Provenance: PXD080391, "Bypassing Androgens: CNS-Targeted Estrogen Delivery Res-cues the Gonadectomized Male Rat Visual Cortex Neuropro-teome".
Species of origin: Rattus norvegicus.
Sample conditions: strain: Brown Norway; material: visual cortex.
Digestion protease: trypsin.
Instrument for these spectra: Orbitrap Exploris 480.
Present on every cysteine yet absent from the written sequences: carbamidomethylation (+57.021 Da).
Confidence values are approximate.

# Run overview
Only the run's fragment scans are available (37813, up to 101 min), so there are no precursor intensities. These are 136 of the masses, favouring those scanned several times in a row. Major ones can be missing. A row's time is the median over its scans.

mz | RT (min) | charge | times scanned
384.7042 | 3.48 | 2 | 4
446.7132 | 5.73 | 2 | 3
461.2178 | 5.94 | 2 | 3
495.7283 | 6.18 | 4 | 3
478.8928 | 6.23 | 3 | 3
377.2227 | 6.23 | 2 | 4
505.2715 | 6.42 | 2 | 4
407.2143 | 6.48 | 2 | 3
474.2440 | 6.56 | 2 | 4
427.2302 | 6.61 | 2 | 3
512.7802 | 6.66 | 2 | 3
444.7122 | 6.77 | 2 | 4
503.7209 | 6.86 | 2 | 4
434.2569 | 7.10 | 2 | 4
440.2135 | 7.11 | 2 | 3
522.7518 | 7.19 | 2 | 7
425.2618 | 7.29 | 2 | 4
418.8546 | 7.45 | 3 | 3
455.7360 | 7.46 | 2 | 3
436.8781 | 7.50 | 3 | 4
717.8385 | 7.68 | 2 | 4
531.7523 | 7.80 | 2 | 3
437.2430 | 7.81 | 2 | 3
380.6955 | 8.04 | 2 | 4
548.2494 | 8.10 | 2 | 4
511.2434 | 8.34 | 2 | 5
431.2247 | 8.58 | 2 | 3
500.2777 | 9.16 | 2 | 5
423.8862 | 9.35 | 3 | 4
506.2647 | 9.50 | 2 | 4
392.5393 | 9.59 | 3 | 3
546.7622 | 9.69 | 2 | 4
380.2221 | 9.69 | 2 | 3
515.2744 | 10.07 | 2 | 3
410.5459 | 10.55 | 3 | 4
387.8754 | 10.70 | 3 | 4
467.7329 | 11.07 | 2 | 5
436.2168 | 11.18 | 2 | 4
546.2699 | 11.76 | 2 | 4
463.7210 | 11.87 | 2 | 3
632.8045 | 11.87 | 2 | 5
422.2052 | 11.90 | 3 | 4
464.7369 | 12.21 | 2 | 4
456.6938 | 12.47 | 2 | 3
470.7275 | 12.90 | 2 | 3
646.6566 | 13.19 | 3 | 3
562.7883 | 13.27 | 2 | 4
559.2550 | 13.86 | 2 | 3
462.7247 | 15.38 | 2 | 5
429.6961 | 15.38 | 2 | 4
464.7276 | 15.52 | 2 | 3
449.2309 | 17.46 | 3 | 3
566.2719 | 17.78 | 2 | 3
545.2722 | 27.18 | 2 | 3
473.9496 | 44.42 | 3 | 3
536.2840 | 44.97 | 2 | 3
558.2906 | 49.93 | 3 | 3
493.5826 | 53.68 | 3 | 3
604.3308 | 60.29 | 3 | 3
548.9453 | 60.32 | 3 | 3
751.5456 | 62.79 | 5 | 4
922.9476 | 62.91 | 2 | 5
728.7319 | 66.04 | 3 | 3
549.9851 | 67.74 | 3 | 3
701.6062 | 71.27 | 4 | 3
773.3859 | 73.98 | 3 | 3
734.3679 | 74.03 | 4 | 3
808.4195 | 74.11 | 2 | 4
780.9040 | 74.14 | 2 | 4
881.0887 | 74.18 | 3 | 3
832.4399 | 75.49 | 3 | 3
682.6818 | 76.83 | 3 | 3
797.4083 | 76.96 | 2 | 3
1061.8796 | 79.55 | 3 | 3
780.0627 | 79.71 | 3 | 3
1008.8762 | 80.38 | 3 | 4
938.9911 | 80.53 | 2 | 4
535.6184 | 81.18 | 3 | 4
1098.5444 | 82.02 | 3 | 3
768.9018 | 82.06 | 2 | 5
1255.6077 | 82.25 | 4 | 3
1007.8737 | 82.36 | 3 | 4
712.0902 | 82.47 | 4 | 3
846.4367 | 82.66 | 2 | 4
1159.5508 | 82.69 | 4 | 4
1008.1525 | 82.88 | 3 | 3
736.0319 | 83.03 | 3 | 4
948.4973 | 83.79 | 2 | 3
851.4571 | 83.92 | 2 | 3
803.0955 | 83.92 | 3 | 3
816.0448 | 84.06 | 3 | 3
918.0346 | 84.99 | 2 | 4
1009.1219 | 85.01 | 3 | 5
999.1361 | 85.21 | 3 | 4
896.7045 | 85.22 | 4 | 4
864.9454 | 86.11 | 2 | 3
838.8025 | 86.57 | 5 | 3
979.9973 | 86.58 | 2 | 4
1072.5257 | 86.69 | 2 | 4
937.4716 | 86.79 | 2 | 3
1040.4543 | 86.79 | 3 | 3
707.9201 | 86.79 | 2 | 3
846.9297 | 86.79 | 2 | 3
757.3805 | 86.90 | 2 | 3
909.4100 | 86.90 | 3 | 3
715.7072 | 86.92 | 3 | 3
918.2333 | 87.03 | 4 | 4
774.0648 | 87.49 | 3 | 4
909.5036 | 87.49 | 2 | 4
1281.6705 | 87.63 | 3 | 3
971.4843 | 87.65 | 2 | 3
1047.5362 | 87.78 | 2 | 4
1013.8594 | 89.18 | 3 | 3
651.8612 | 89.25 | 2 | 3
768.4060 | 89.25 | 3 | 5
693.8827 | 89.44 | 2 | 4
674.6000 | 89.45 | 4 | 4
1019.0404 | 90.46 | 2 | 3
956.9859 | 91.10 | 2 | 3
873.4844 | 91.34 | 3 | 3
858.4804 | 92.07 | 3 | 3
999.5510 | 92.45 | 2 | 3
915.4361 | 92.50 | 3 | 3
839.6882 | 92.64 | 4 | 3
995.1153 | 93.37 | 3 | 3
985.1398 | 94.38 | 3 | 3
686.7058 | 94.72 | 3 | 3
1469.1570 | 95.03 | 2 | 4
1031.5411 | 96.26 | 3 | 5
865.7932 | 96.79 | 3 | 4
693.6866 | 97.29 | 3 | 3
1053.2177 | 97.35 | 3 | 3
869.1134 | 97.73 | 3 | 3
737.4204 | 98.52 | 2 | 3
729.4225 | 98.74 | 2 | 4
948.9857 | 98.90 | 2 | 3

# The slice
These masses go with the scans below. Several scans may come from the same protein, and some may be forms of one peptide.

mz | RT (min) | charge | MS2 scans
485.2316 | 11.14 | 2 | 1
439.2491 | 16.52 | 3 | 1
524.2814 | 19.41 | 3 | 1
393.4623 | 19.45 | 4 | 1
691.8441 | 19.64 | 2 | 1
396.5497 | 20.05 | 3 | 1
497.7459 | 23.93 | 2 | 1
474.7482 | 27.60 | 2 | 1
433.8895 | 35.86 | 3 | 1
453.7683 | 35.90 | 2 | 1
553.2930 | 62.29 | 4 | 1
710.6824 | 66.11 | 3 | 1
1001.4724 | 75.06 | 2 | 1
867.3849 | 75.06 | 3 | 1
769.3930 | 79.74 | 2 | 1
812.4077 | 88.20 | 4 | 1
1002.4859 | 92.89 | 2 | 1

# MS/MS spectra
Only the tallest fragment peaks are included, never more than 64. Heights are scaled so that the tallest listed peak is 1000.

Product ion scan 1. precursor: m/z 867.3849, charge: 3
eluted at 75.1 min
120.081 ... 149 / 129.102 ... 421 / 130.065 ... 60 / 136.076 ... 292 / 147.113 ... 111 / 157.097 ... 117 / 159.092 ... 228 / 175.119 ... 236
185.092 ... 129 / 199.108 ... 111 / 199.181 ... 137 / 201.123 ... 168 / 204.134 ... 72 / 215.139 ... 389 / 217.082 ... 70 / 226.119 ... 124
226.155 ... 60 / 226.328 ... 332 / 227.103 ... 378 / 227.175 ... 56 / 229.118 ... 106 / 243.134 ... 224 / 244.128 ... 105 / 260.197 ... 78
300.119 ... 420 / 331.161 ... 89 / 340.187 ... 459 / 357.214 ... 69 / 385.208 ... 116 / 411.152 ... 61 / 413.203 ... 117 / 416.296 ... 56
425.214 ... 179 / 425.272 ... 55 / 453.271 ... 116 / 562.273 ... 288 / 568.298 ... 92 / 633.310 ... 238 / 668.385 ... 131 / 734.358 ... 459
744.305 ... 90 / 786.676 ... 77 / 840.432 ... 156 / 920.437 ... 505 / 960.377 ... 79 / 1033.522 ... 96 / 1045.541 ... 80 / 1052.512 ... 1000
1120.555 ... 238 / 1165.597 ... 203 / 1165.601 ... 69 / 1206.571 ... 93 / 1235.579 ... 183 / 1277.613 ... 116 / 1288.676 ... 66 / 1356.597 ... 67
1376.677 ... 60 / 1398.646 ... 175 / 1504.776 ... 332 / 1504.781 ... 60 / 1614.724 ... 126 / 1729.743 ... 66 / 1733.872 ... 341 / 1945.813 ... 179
Assigned peaks: y1 175.119, y3 425.214, y4 562.273, y5 633.310, y6 734.358, y7 920.437, y8 1033.522, y9 1120.555, y10 1235.579, y11 1398.646, y13 1614.724, y14 1729.743, y16 1945.813, y20³⁺ 786.676, b2 243.134, b3 340.187, a2 215.139, internal PSD 300.119, internal PSDL 413.203, imm(Y) 136.076, imm(W) 159.092
ID: LEPSDLSEDSEYDSLWTAHSYR (0.99)
Source protein: Rho guanine nucleotide exchange factor 7 (Arhgef7, A0A8I6AP31)
Likely interfering peptide: AATIVATSDGSLWGLDR, 2+, precursor 866.95. Ions: b3 244.128, b4 357.214, y11 1206.571, y12 1277.613, y13 1376.677

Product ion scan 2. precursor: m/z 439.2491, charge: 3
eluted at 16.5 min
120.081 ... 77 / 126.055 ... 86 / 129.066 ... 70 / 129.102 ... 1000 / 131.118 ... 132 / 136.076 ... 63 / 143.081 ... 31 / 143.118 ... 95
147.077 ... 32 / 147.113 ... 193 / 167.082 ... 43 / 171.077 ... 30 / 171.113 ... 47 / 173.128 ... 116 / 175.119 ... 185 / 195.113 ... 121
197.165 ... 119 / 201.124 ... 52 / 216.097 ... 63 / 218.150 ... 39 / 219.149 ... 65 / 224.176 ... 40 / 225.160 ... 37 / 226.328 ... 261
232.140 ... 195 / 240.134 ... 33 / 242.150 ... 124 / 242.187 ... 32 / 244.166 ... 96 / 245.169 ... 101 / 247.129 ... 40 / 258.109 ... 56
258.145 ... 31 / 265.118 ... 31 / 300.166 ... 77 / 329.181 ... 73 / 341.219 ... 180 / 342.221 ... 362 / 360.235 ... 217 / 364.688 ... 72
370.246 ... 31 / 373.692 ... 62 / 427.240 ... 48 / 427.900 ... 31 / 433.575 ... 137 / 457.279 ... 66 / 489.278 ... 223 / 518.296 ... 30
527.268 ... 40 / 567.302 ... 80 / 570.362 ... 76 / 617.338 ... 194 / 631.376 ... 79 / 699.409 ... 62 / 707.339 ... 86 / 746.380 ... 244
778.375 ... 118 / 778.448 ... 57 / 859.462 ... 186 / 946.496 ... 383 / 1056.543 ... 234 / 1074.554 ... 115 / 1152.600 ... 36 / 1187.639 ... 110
Assigned peaks: y1 175.119, y2 232.140, y3 360.235, y4 489.278, y5 617.338, y6 746.380, y6²⁺ 373.692, y7 859.462, y8 946.496, y9 1074.554, y10 1187.639, b2 242.187, b3 370.246, b4 457.279, b5 570.362, b6 699.409, y5-H2O²⁺ 300.166, y6-H2O²⁺ 364.688, y9-H2O 1056.543, b2-H2O 224.176, b2-NH3 225.160, precursor-NH3³⁺ 433.575, internal LQS 329.181
ID: KLQSLEQEKGR (0.99)
Source protein: Neurabin-2 (Ppp1r9b, O35274)

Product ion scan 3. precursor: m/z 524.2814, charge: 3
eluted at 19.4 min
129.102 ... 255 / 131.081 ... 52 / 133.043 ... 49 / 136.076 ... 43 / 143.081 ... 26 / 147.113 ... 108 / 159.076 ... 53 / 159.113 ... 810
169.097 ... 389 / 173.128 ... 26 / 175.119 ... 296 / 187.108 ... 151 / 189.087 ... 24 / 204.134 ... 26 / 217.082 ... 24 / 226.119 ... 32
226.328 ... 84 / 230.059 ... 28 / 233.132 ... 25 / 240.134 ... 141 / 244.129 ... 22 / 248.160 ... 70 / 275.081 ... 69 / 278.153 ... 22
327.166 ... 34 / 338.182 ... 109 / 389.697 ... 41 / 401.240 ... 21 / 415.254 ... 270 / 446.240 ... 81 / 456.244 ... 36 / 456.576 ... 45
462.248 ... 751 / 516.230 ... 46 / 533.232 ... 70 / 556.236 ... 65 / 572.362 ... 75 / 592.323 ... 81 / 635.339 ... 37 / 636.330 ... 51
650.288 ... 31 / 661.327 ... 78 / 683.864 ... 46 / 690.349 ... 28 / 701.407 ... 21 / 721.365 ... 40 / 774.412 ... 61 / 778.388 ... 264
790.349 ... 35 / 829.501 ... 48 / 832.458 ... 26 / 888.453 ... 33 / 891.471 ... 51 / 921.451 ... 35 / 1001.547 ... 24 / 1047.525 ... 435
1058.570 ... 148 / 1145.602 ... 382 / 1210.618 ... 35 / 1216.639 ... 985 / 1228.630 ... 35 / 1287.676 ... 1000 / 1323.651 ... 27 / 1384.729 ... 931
Assigned peaks: y1 175.119, y5 572.362, y6 701.407, y7 829.501, y7²⁺ 415.254, y9 1001.547, y10 1058.570, y11 1145.602, y12 1216.639, y13 1287.676, y14 1384.729, y14³⁺ 462.248, b2 187.108, y13-H2O²⁺ 635.339, y14-H2O²⁺ 683.864, b2-H2O 169.097, b15-NH3²⁺ 690.349, a2 159.113, internal AA 143.081, internal PAA 240.134, internal DK 244.129, internal PAAS 327.166
ID: SVPAASGGDKEAVARR (0.99)
Source protein: Neurabin-2 (Ppp1r9b, O35274)
Likely interfering peptide: SAIGEGMTRK, 2+, precursor 525.27. Ions: y1 147.113, b2 159.076, y5 592.323, y6 721.365, y7 778.388, y8 891.471

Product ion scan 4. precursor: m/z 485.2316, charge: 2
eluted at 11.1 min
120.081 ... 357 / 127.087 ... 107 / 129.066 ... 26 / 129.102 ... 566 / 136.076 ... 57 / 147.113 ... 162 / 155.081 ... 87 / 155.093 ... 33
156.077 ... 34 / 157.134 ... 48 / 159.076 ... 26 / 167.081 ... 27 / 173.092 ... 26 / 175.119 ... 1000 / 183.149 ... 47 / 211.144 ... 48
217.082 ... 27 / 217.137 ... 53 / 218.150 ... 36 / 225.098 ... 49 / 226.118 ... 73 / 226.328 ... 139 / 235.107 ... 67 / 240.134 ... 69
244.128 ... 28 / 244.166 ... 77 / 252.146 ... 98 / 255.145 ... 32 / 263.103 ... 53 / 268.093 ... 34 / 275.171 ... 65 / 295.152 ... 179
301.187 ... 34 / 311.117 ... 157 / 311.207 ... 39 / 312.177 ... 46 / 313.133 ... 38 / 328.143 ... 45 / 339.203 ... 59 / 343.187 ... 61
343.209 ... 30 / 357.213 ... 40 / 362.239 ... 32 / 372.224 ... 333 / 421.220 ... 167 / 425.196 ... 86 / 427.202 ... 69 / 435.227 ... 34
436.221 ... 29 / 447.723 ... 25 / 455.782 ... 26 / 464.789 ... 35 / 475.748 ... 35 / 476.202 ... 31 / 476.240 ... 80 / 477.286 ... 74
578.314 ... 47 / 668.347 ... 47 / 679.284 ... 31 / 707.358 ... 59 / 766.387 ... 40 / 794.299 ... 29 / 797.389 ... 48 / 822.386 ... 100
Assigned peaks: y1 147.113, y3 362.239, y5 578.314, y6 707.358, y7 822.386, b2 263.103, y1-H2O 129.102, a2 235.107, imm(F) 120.081
ID: FDESEKSK (0.99)
Source protein: Endoplasmin (Hsp90b1, Q66HD0)

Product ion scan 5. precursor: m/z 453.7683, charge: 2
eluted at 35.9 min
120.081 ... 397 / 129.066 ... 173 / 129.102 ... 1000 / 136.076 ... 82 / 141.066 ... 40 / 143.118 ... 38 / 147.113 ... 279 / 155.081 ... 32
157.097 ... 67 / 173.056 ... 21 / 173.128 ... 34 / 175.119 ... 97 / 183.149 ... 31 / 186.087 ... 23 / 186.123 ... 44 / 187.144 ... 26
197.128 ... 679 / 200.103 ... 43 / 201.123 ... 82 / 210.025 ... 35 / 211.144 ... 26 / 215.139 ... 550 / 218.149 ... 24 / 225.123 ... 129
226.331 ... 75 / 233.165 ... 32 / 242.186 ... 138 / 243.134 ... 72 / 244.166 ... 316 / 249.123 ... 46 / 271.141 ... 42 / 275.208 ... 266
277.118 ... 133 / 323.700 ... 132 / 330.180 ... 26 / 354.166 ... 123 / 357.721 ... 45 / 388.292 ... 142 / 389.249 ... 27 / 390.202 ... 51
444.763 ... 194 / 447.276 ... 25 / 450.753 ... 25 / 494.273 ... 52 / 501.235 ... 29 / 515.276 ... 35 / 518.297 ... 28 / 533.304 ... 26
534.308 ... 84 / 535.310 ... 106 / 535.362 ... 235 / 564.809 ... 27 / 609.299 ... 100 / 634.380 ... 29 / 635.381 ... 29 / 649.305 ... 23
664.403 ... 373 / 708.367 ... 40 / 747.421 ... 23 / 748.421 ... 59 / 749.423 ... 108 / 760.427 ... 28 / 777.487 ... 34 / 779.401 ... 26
Assigned peaks: y1 147.113, y2 275.208, y3 388.292, y4 535.362, y5 664.403, y6 777.487, y6²⁺ 389.249, b2 243.134, b6 760.427, y1-H2O 129.102, y5-H2O²⁺ 323.700, b2-H2O 225.123, b3-H2O 354.166, b4-H2O 501.235, a2 215.139, precursor-H2O²⁺ 444.763, internal LK 242.186, internal EF-CO 249.123, internal EF 277.118, internal IEF 390.202, internal EFLK 518.297, imm(F) 120.081
ID: EIEFLKK (0.98)
Source protein: Neurabin-2 (Ppp1r9b, O35274) (or a close relative)

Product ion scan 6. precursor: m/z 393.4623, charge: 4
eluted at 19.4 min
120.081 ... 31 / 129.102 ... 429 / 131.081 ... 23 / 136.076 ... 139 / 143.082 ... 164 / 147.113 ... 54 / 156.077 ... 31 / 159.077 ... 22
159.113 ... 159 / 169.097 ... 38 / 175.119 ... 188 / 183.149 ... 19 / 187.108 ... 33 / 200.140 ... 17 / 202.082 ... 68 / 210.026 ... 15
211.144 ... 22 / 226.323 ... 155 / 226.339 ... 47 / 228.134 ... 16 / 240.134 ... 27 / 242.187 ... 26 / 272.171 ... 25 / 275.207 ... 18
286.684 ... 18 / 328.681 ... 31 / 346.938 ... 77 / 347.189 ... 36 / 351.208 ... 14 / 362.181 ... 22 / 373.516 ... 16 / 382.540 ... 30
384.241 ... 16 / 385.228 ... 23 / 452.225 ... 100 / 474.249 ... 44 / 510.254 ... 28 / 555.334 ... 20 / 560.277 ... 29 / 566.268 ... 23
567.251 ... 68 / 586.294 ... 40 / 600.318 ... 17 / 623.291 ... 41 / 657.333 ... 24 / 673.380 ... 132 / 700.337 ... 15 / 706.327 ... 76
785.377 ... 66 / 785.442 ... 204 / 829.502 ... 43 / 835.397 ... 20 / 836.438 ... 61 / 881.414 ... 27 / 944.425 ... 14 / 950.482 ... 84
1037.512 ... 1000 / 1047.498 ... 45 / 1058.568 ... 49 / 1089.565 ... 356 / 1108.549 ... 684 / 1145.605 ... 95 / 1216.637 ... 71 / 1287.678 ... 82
The same neutral mass as scan 3, at another charge and at about the same time. The peaks in common include that scan's b2, y1, y7, y10, y11, y12 and y13.
Assigned peaks: y1 175.119, y5²⁺ 286.684, y6²⁺ 351.208, y7 829.502, y10 1058.568, y11 1145.605, y11³⁺ 382.540, y12 1216.637, y13 1287.678, y14⁴⁺ 346.938, b2 187.108, y3-NH3 385.228, y5-NH3 555.334, y12-NH3²⁺ 600.318, b2-H2O 169.097, a2 159.113, y14⁴⁺ isotope 347.189
ID: SVPAASGGDKEAVARR (0.99)
Source protein: Neurabin-2 (Ppp1r9b, O35274)
Likely interfering peptide: AASNLRDNYR, 3+, precursor 393.87. Ions: b2 143.082, y3 452.225, y4 567.251, y6 836.438, y7 950.482, y8 1037.512, y9 1108.549

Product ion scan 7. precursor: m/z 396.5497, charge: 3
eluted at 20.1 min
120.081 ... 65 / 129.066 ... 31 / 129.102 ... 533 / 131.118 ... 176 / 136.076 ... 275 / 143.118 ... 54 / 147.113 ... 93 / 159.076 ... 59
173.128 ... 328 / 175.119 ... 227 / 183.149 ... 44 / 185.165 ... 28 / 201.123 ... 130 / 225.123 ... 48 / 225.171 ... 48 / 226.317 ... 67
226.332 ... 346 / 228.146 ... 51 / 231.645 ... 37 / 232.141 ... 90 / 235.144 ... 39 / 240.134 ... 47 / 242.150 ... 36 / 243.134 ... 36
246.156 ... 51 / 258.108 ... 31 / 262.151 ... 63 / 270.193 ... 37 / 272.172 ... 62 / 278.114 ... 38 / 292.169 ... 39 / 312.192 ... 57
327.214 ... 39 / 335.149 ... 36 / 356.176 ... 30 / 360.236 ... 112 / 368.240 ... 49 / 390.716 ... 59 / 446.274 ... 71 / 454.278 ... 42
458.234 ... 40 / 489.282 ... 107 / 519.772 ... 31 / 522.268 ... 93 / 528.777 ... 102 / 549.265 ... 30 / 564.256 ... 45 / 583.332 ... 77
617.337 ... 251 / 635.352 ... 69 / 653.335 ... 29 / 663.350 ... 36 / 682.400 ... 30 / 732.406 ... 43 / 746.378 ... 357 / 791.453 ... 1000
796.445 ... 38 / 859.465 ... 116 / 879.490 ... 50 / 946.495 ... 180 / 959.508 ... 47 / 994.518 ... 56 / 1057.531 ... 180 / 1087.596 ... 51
Relative to scan 2, the neutral mass is about 128.10 Da lighter. Shared peaks include scan 2's y1, y2, y3, y4, y5, y6, y7 and y8. Moved by the same mass: scan 2's b3 to 242.150 (b2 here).
Assigned peaks: y1 175.119, y2 232.141, y3 360.236, y4 489.282, y5 617.337, y6 746.378, y7 859.465, y8 946.495, b2 242.150, y9-NH3 1057.531, y9-H2O²⁺ 528.777, b2-NH3 225.123
ID: LQSLEQEKGR (0.99)
Source protein: Neurabin-2 (Ppp1r9b, O35274)

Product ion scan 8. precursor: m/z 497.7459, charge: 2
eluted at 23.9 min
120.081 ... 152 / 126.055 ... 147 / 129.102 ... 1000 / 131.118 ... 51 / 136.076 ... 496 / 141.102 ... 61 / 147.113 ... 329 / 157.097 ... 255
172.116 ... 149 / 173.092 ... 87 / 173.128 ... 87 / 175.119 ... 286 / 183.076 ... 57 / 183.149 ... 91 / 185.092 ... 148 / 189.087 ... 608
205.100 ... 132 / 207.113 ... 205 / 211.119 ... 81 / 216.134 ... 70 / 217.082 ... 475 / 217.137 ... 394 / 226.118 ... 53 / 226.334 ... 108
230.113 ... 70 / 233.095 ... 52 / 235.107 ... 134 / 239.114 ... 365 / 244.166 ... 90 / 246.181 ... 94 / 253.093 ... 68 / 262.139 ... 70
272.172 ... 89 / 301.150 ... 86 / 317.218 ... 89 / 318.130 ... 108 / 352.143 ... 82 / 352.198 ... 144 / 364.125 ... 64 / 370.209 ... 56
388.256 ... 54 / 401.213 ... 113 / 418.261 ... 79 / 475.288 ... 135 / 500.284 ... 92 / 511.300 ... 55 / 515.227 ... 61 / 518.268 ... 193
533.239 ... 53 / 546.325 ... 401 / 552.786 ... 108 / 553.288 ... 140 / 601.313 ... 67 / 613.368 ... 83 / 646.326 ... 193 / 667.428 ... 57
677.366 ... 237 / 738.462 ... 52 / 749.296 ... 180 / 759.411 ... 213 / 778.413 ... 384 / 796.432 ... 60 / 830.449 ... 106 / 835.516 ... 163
Assigned peaks: y1 147.113, y2 246.181, y3 317.218, y4 388.256, y5 475.288, y6 546.325, y7 677.366, y8 778.413, b2 217.082, b3 318.130, y1-H2O 129.102, a2 189.087, internal ASA 230.113, internal ASAA 301.150
ID: SETMASAAVK (0.99)
Source protein: NAD(P)H-hydrate epimerase (Naxe, B0BNM1)

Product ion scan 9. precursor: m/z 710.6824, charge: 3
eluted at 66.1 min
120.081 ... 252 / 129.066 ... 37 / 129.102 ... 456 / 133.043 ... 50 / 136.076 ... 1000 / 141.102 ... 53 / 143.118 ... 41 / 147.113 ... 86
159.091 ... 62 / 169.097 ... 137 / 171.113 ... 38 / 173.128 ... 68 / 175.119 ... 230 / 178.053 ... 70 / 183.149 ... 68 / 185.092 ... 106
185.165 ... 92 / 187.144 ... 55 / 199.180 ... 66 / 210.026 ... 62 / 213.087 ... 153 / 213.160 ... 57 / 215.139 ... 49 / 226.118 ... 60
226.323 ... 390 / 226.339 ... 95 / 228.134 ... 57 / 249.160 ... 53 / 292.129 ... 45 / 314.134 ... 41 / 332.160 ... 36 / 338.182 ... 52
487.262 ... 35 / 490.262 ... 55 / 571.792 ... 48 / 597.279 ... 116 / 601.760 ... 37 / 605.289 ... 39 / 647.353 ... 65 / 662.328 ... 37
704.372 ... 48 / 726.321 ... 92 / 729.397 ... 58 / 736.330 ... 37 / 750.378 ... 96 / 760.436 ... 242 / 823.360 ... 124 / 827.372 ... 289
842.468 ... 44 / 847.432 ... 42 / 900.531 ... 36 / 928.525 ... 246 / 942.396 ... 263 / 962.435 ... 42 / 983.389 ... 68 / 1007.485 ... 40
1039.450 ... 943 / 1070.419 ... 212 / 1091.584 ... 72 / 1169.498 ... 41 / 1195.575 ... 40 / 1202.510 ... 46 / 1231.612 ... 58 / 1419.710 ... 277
Assigned peaks: y1 175.119, y2 338.182, y4 597.279, y5 726.321, y6 827.372, y7 942.396, y8 1039.450, y9 1202.510, y9²⁺ 601.760, b5 647.353, b6 760.436, b8 928.525, b9 1091.584, a8 900.531, internal PA-CO 141.102, internal PA 169.097, internal PD-CO 185.092, internal PD 213.087, internal LN 228.134, internal YQ 292.129, internal PDT 314.134, internal PAY 332.160, imm(C(cam)) 133.043, imm(Y) 136.076
ID: KYQLNLPAYPDTECVYR (0.99)
Source protein: NAD(P)H-hydrate epimerase (Naxe, B0BNM1)
Likely interfering peptide: MTVDESGQLVSCSMDDTVR, 3+, precursor 710.64. Ions: y4 490.262, y5 605.289, y6 736.330, y7 823.360, y8 983.389, y9 1070.419, y10 1169.498

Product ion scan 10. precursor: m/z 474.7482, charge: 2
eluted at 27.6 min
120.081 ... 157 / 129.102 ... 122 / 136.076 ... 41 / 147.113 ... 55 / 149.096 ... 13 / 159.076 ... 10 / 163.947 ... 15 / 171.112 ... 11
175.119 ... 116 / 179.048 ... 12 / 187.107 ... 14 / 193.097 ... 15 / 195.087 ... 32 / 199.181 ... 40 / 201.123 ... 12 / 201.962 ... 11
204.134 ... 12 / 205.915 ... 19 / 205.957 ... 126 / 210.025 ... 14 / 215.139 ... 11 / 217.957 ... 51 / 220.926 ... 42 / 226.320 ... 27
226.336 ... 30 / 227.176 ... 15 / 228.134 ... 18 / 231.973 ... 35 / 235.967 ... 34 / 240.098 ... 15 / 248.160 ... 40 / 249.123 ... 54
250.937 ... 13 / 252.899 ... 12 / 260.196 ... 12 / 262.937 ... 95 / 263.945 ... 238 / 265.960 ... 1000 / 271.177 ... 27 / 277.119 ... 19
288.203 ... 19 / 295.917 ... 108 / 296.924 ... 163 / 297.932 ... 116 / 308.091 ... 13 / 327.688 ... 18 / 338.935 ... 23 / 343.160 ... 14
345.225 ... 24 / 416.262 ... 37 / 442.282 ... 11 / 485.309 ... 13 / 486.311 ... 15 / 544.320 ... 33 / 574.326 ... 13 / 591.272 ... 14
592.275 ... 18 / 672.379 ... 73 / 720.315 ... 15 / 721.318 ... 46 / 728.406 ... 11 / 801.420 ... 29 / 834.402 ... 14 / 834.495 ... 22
Assigned peaks: y1 175.119, y2 288.203, y3 345.225, y4 416.262, y5 544.320, y6 672.379, y7 801.420, b2 277.119, y2-NH3 271.177, a2 249.123, imm(F) 120.081
ID: FEQQAGLR (0.99)
Source protein: Putative monooxygenase p33MONOX (P33monox, Q5U2R6)

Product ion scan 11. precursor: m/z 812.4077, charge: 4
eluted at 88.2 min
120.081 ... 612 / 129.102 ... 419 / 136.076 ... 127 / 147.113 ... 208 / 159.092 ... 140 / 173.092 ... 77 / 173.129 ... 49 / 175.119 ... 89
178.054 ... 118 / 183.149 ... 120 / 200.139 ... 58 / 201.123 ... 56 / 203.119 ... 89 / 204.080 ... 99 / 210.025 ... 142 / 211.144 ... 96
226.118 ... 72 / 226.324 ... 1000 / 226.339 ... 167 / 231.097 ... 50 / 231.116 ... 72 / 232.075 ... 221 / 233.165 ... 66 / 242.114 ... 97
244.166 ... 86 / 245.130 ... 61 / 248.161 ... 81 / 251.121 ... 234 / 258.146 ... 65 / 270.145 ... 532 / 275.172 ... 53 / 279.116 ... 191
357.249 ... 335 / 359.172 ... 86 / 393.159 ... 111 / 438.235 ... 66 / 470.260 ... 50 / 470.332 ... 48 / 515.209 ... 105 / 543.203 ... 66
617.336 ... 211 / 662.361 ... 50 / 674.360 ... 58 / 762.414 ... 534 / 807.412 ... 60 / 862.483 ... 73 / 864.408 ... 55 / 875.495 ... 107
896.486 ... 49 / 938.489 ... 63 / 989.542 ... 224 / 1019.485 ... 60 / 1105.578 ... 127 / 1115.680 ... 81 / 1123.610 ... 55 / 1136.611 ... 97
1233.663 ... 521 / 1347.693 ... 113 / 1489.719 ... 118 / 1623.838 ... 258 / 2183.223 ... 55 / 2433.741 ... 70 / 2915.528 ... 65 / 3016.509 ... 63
Assigned peaks: y1 147.113, y3 357.249, y4 470.332, y10 1115.680, y19 2183.223, y24³⁺ 938.489, b2 232.075, y1-H2O 129.102, a2 204.080, imm(F) 120.081
ID: ACTTEEDQEKLMEITSQHSLNAFLLPIK (0.90)
Source protein: GMP synthase [glutamine-hydrolyzing] (Gmps, Q4V7C6)

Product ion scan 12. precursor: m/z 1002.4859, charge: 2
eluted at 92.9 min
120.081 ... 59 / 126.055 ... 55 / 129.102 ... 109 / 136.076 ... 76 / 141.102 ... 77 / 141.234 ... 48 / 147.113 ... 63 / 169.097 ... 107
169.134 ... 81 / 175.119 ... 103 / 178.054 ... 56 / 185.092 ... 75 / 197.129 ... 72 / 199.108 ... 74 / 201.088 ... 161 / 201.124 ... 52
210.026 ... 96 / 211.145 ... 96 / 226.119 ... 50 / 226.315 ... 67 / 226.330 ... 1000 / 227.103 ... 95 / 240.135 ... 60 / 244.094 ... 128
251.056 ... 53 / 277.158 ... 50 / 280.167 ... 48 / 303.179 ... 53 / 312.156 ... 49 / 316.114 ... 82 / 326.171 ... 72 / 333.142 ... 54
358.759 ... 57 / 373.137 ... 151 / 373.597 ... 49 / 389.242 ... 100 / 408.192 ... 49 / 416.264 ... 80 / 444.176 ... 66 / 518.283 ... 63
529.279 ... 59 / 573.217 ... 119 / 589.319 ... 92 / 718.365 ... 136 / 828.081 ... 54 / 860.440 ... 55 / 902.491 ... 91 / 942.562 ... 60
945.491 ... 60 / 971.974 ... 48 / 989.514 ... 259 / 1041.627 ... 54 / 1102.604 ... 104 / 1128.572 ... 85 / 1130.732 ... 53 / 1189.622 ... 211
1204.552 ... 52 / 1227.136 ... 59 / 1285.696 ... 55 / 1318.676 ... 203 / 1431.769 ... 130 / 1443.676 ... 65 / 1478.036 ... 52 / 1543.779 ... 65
Assigned peaks: y1 147.113, y3 389.242, y4 518.283, y5 589.319, y6 718.365, y8 902.491, y9 989.514, y10 1102.604, y11 1189.622, y12 1318.676, y13 1431.769, b2 201.088, b3 316.114, b4 444.176, b5 573.217, y1-H2O 129.102, y14-NH3 1543.779, internal EDQ 373.137
ID: AEDQELESLSAIEAELEK (0.99)
Source protein: Chromogranin-A (Chga, P10354)

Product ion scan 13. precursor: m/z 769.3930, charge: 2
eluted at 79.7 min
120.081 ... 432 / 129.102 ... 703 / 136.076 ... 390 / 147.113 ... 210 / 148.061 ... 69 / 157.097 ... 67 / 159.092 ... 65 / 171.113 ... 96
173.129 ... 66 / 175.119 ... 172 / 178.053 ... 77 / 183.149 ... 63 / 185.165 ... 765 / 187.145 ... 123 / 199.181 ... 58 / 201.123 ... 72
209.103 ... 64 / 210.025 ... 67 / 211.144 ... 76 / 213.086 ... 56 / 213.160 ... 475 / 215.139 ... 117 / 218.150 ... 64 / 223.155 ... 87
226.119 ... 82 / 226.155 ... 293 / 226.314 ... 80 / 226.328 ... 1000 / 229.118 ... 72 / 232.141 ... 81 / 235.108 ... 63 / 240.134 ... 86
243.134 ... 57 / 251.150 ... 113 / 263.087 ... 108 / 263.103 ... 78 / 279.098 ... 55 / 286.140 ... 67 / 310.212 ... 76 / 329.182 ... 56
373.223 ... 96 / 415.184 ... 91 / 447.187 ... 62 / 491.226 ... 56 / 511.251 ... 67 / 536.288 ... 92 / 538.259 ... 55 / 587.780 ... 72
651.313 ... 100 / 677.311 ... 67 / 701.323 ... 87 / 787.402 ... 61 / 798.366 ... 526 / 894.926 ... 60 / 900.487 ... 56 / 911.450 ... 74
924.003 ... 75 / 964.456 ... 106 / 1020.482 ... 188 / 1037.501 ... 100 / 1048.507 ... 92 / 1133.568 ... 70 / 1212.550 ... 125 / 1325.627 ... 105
Assigned peaks: y1 148.061, y2 263.087, y6 798.366, y7 911.450, y10 1212.550, y11 1325.627, b2 213.160, a2 185.165, internal LGD 286.140, internal PKF 373.223, internal LGDE 415.184, internal PKFY 536.288, internal PKFYD 651.313, imm(F) 120.081, imm(Y) 136.076
ID: VILGDELPKFYDE (0.99)
Source protein: Proteasome subunit beta type-9 (Psmb9, P28077)
Likely interfering peptide: KMDEYVASLHLPSFDAHLTELTDDQAK, 4+, precursor 769.38. Ions: y1 147.113, y2 218.150, y6 677.311, y9 1020.482, b9 1037.501, y10 1133.568

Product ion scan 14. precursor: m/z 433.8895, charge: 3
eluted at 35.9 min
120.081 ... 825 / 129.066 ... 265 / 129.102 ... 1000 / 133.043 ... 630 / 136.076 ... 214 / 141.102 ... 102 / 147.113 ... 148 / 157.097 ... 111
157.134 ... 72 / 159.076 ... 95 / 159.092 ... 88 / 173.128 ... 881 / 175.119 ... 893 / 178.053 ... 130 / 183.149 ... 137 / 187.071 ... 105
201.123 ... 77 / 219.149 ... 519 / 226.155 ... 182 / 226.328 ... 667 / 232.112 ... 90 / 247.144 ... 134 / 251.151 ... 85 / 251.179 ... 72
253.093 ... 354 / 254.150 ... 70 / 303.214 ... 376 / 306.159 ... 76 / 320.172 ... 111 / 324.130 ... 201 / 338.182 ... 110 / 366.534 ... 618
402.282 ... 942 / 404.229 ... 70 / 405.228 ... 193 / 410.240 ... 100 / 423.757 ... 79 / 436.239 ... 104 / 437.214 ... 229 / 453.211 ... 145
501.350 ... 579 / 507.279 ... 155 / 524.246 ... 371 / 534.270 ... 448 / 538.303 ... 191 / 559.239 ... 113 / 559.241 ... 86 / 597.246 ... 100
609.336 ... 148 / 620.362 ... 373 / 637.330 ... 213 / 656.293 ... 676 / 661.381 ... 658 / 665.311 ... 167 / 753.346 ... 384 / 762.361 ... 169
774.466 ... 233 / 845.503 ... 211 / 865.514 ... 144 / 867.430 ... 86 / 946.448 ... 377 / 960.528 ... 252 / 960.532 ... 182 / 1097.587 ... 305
Assigned peaks: y1 175.119, y2 306.159, y3 405.228, y4 534.270, y5 665.311, y6 762.361, y8 946.448, b2 129.066, b6 538.303
ID: GAPKPSPMEVMR (0.99)
Source protein: Putative monooxygenase p33MONOX (P33monox, Q5U2R6)

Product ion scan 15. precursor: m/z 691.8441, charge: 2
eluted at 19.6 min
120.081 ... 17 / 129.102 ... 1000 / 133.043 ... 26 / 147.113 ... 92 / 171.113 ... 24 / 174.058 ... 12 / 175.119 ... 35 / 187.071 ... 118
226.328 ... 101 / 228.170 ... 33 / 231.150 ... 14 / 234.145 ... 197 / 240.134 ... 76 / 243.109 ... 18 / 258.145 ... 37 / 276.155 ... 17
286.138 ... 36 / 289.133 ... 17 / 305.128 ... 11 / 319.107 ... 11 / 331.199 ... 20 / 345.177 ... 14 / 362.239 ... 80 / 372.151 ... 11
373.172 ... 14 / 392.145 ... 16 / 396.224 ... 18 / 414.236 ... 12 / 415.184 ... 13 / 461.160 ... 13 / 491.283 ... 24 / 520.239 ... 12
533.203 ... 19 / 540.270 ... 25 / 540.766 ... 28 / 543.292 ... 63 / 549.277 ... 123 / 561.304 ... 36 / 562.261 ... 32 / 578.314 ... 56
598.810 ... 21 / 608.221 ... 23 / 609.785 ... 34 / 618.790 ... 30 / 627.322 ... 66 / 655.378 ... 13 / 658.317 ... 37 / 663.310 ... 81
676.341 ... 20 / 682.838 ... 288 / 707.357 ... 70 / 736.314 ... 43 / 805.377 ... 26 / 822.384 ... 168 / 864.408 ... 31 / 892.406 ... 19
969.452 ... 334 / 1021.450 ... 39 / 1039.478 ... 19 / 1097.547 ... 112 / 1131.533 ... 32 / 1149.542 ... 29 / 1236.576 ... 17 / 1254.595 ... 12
Relative to scan 4, this peptide measures about 413.23 Da heavier. Shared peaks include that scan's y1, y3, y5, y6 and y7.
Assigned peaks: y1 147.113, y2 234.145, y3 362.239, y4 491.283, y5 578.314, y6 707.357, y7 822.384, y8 969.452, y9 1097.547, y9²⁺ 549.277, y10²⁺ 598.810, y11²⁺ 627.322, b2 187.071, b3 286.138, b4 414.236, b5 561.304, b7 805.377, b8 892.406, b9 1021.450, b10 1149.542, b11 1236.576, b11²⁺ 618.790, y1-H2O 129.102, y6-H2O²⁺ 345.177, y9-H2O²⁺ 540.270, y9-NH3²⁺ 540.766, b4-H2O 396.224, b5-H2O 543.292, b6-H2O 658.317, b10-H2O 1131.533, b11-H2O²⁺ 609.785, a3 258.145, a8 864.408, precursor-H2O²⁺ 682.838, internal VK 228.170, internal FDE 392.145, internal KFDE 520.239, imm(F) 120.081
ID: EGVKFDESEKSK (0.99)
Source protein: Endoplasmin (Hsp90b1, Q66HD0)

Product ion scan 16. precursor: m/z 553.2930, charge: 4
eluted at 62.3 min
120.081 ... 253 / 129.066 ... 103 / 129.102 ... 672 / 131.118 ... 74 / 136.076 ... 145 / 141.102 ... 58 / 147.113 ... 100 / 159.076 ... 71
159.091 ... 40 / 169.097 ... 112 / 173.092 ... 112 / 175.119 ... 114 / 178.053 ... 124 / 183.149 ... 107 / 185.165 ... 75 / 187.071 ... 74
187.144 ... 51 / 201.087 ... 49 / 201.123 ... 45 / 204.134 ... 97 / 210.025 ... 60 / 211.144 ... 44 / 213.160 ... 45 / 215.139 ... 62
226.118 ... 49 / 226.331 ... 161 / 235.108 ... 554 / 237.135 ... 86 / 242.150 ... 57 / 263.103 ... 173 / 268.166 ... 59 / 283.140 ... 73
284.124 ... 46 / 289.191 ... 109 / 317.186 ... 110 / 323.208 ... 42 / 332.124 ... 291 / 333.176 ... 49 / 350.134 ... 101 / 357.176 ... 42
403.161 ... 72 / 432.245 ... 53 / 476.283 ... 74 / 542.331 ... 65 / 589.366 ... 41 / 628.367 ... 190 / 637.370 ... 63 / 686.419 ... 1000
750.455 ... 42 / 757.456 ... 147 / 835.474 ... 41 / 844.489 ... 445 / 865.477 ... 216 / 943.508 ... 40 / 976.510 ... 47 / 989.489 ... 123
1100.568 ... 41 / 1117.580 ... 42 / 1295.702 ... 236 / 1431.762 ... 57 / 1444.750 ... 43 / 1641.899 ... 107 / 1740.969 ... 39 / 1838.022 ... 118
Assigned peaks: y1 147.113, y2 204.134, y3 333.176, y4 432.245, y6 628.367, y12 1295.702, y15²⁺ 835.474, y16 1740.969, y17 1838.022, b2 129.066, y1-H2O 129.102, imm(F) 120.081
ID: AGEDPAVFKPPKMDVPVVEGK (0.99)
Source protein: Putative monooxygenase p33MONOX (P33monox, Q5U2R6)

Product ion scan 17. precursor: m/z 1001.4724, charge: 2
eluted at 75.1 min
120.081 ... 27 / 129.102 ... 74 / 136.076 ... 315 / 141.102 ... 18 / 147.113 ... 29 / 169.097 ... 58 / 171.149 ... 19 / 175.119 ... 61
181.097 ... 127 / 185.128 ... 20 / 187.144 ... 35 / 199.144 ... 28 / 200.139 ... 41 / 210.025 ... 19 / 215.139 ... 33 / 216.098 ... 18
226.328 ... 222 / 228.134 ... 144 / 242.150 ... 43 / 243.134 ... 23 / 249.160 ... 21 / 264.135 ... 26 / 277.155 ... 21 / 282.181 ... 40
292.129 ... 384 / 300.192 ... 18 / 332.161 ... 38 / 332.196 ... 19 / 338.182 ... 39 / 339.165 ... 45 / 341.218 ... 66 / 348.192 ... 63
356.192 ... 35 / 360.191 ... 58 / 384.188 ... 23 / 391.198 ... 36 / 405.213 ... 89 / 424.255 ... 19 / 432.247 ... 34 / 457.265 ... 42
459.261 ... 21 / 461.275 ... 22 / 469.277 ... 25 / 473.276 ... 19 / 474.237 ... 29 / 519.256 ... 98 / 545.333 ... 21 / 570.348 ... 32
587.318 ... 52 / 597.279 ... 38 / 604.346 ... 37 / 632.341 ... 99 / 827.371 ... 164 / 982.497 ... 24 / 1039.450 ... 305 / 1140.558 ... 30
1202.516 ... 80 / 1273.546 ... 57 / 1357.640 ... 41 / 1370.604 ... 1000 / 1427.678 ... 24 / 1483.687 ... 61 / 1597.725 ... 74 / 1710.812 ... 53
Compared with scan 9, this peptide measures about 128.10 Da lighter. Recurring here: scan 9's y1, y2, y4, y6, y8 and y9. Shifted by that mass: scan 9's b5 to 519.256 (b4 here), b6 to 632.341 (b5 here).
Assigned peaks: y1 175.119, y2 338.182, y4 597.279, y6 827.371, y8 1039.450, y9 1202.516, y10 1273.546, y11 1370.604, y12 1483.687, y13 1597.725, y14 1710.812, b2 292.129, b3 405.213, b4 519.256, b5 632.341, a2 264.135, a5 604.346, internal PA-CO 141.102, internal PA 169.097, internal LN-CO 200.139, internal LN 228.134, internal QL 242.150, internal LPA 282.181, internal PAY 332.161, internal LNL 341.218, internal QLN 356.192, internal QLNL 469.277, imm(Y) 136.076
ID: YQLNLPAYPDTECVYR (0.99)
Source protein: NAD(P)H-hydrate epimerase (Naxe, B0BNM1)

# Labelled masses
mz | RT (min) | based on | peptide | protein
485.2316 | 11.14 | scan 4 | FDESEKSK | Hsp90b1
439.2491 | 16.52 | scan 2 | KLQSLEQEKGR | Ppp1r9b
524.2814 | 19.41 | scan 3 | SVPAASGGDKEAVARR | Ppp1r9b
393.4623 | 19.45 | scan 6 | SVPAASGGDKEAVARR | Ppp1r9b
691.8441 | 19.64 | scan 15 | EGVKFDESEKSK | Hsp90b1
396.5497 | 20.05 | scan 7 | LQSLEQEKGR | Ppp1r9b
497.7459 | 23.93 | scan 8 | SETMASAAVK | Naxe
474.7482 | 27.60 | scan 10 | FEQQAGLR | P33monox
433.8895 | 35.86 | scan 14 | GAPKPSPMEVMR | P33monox
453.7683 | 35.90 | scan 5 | EIEFLKK | Ppp1r9b (or a close relative)
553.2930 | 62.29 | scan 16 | AGEDPAVFKPPKMDVPVVEGK | P33monox
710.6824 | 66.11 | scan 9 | KYQLNLPAYPDTECVYR | Naxe
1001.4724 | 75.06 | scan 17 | YQLNLPAYPDTECVYR | Naxe
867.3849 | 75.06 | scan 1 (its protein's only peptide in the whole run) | LEPSDLSEDSEYDSLWTAHSYR | Arhgef7 (rests on one peptide)
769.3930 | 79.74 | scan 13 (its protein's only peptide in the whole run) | VILGDELPKFYDE | Psmb9 (rests on one peptide)
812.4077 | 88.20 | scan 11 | ACTTEEDQEKLMEITSQHSLNAFLLPIK | Gmps
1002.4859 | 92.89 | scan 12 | AEDQELESLSAIEAELEK | Chga

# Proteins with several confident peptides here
- Scans 2, 3, 5, 6 and 7: 4 peptides of Neurabin-2 (Ppp1r9b, O35274). These scans cover residues 154-169, 691-701 and 769-775 of its 817 residues. 1 of the peptides could also come from a close relative.
- Scans 4 and 15: 2 peptides of Endoplasmin (Hsp90b1, Q66HD0). These scans cover residues 594-605 of its 804 residues.
- Scans 8, 9 and 17: 3 peptides of NAD(P)H-hydrate epimerase (Naxe, B0BNM1). These scans cover residues 43-52 and 264-280 of its 282 residues.
- Scans 10, 14 and 16: 3 peptides of Putative monooxygenase p33MONOX (P33monox, Q5U2R6). These scans cover residues 122-129, 245-256 and 262-282 of its 304 residues.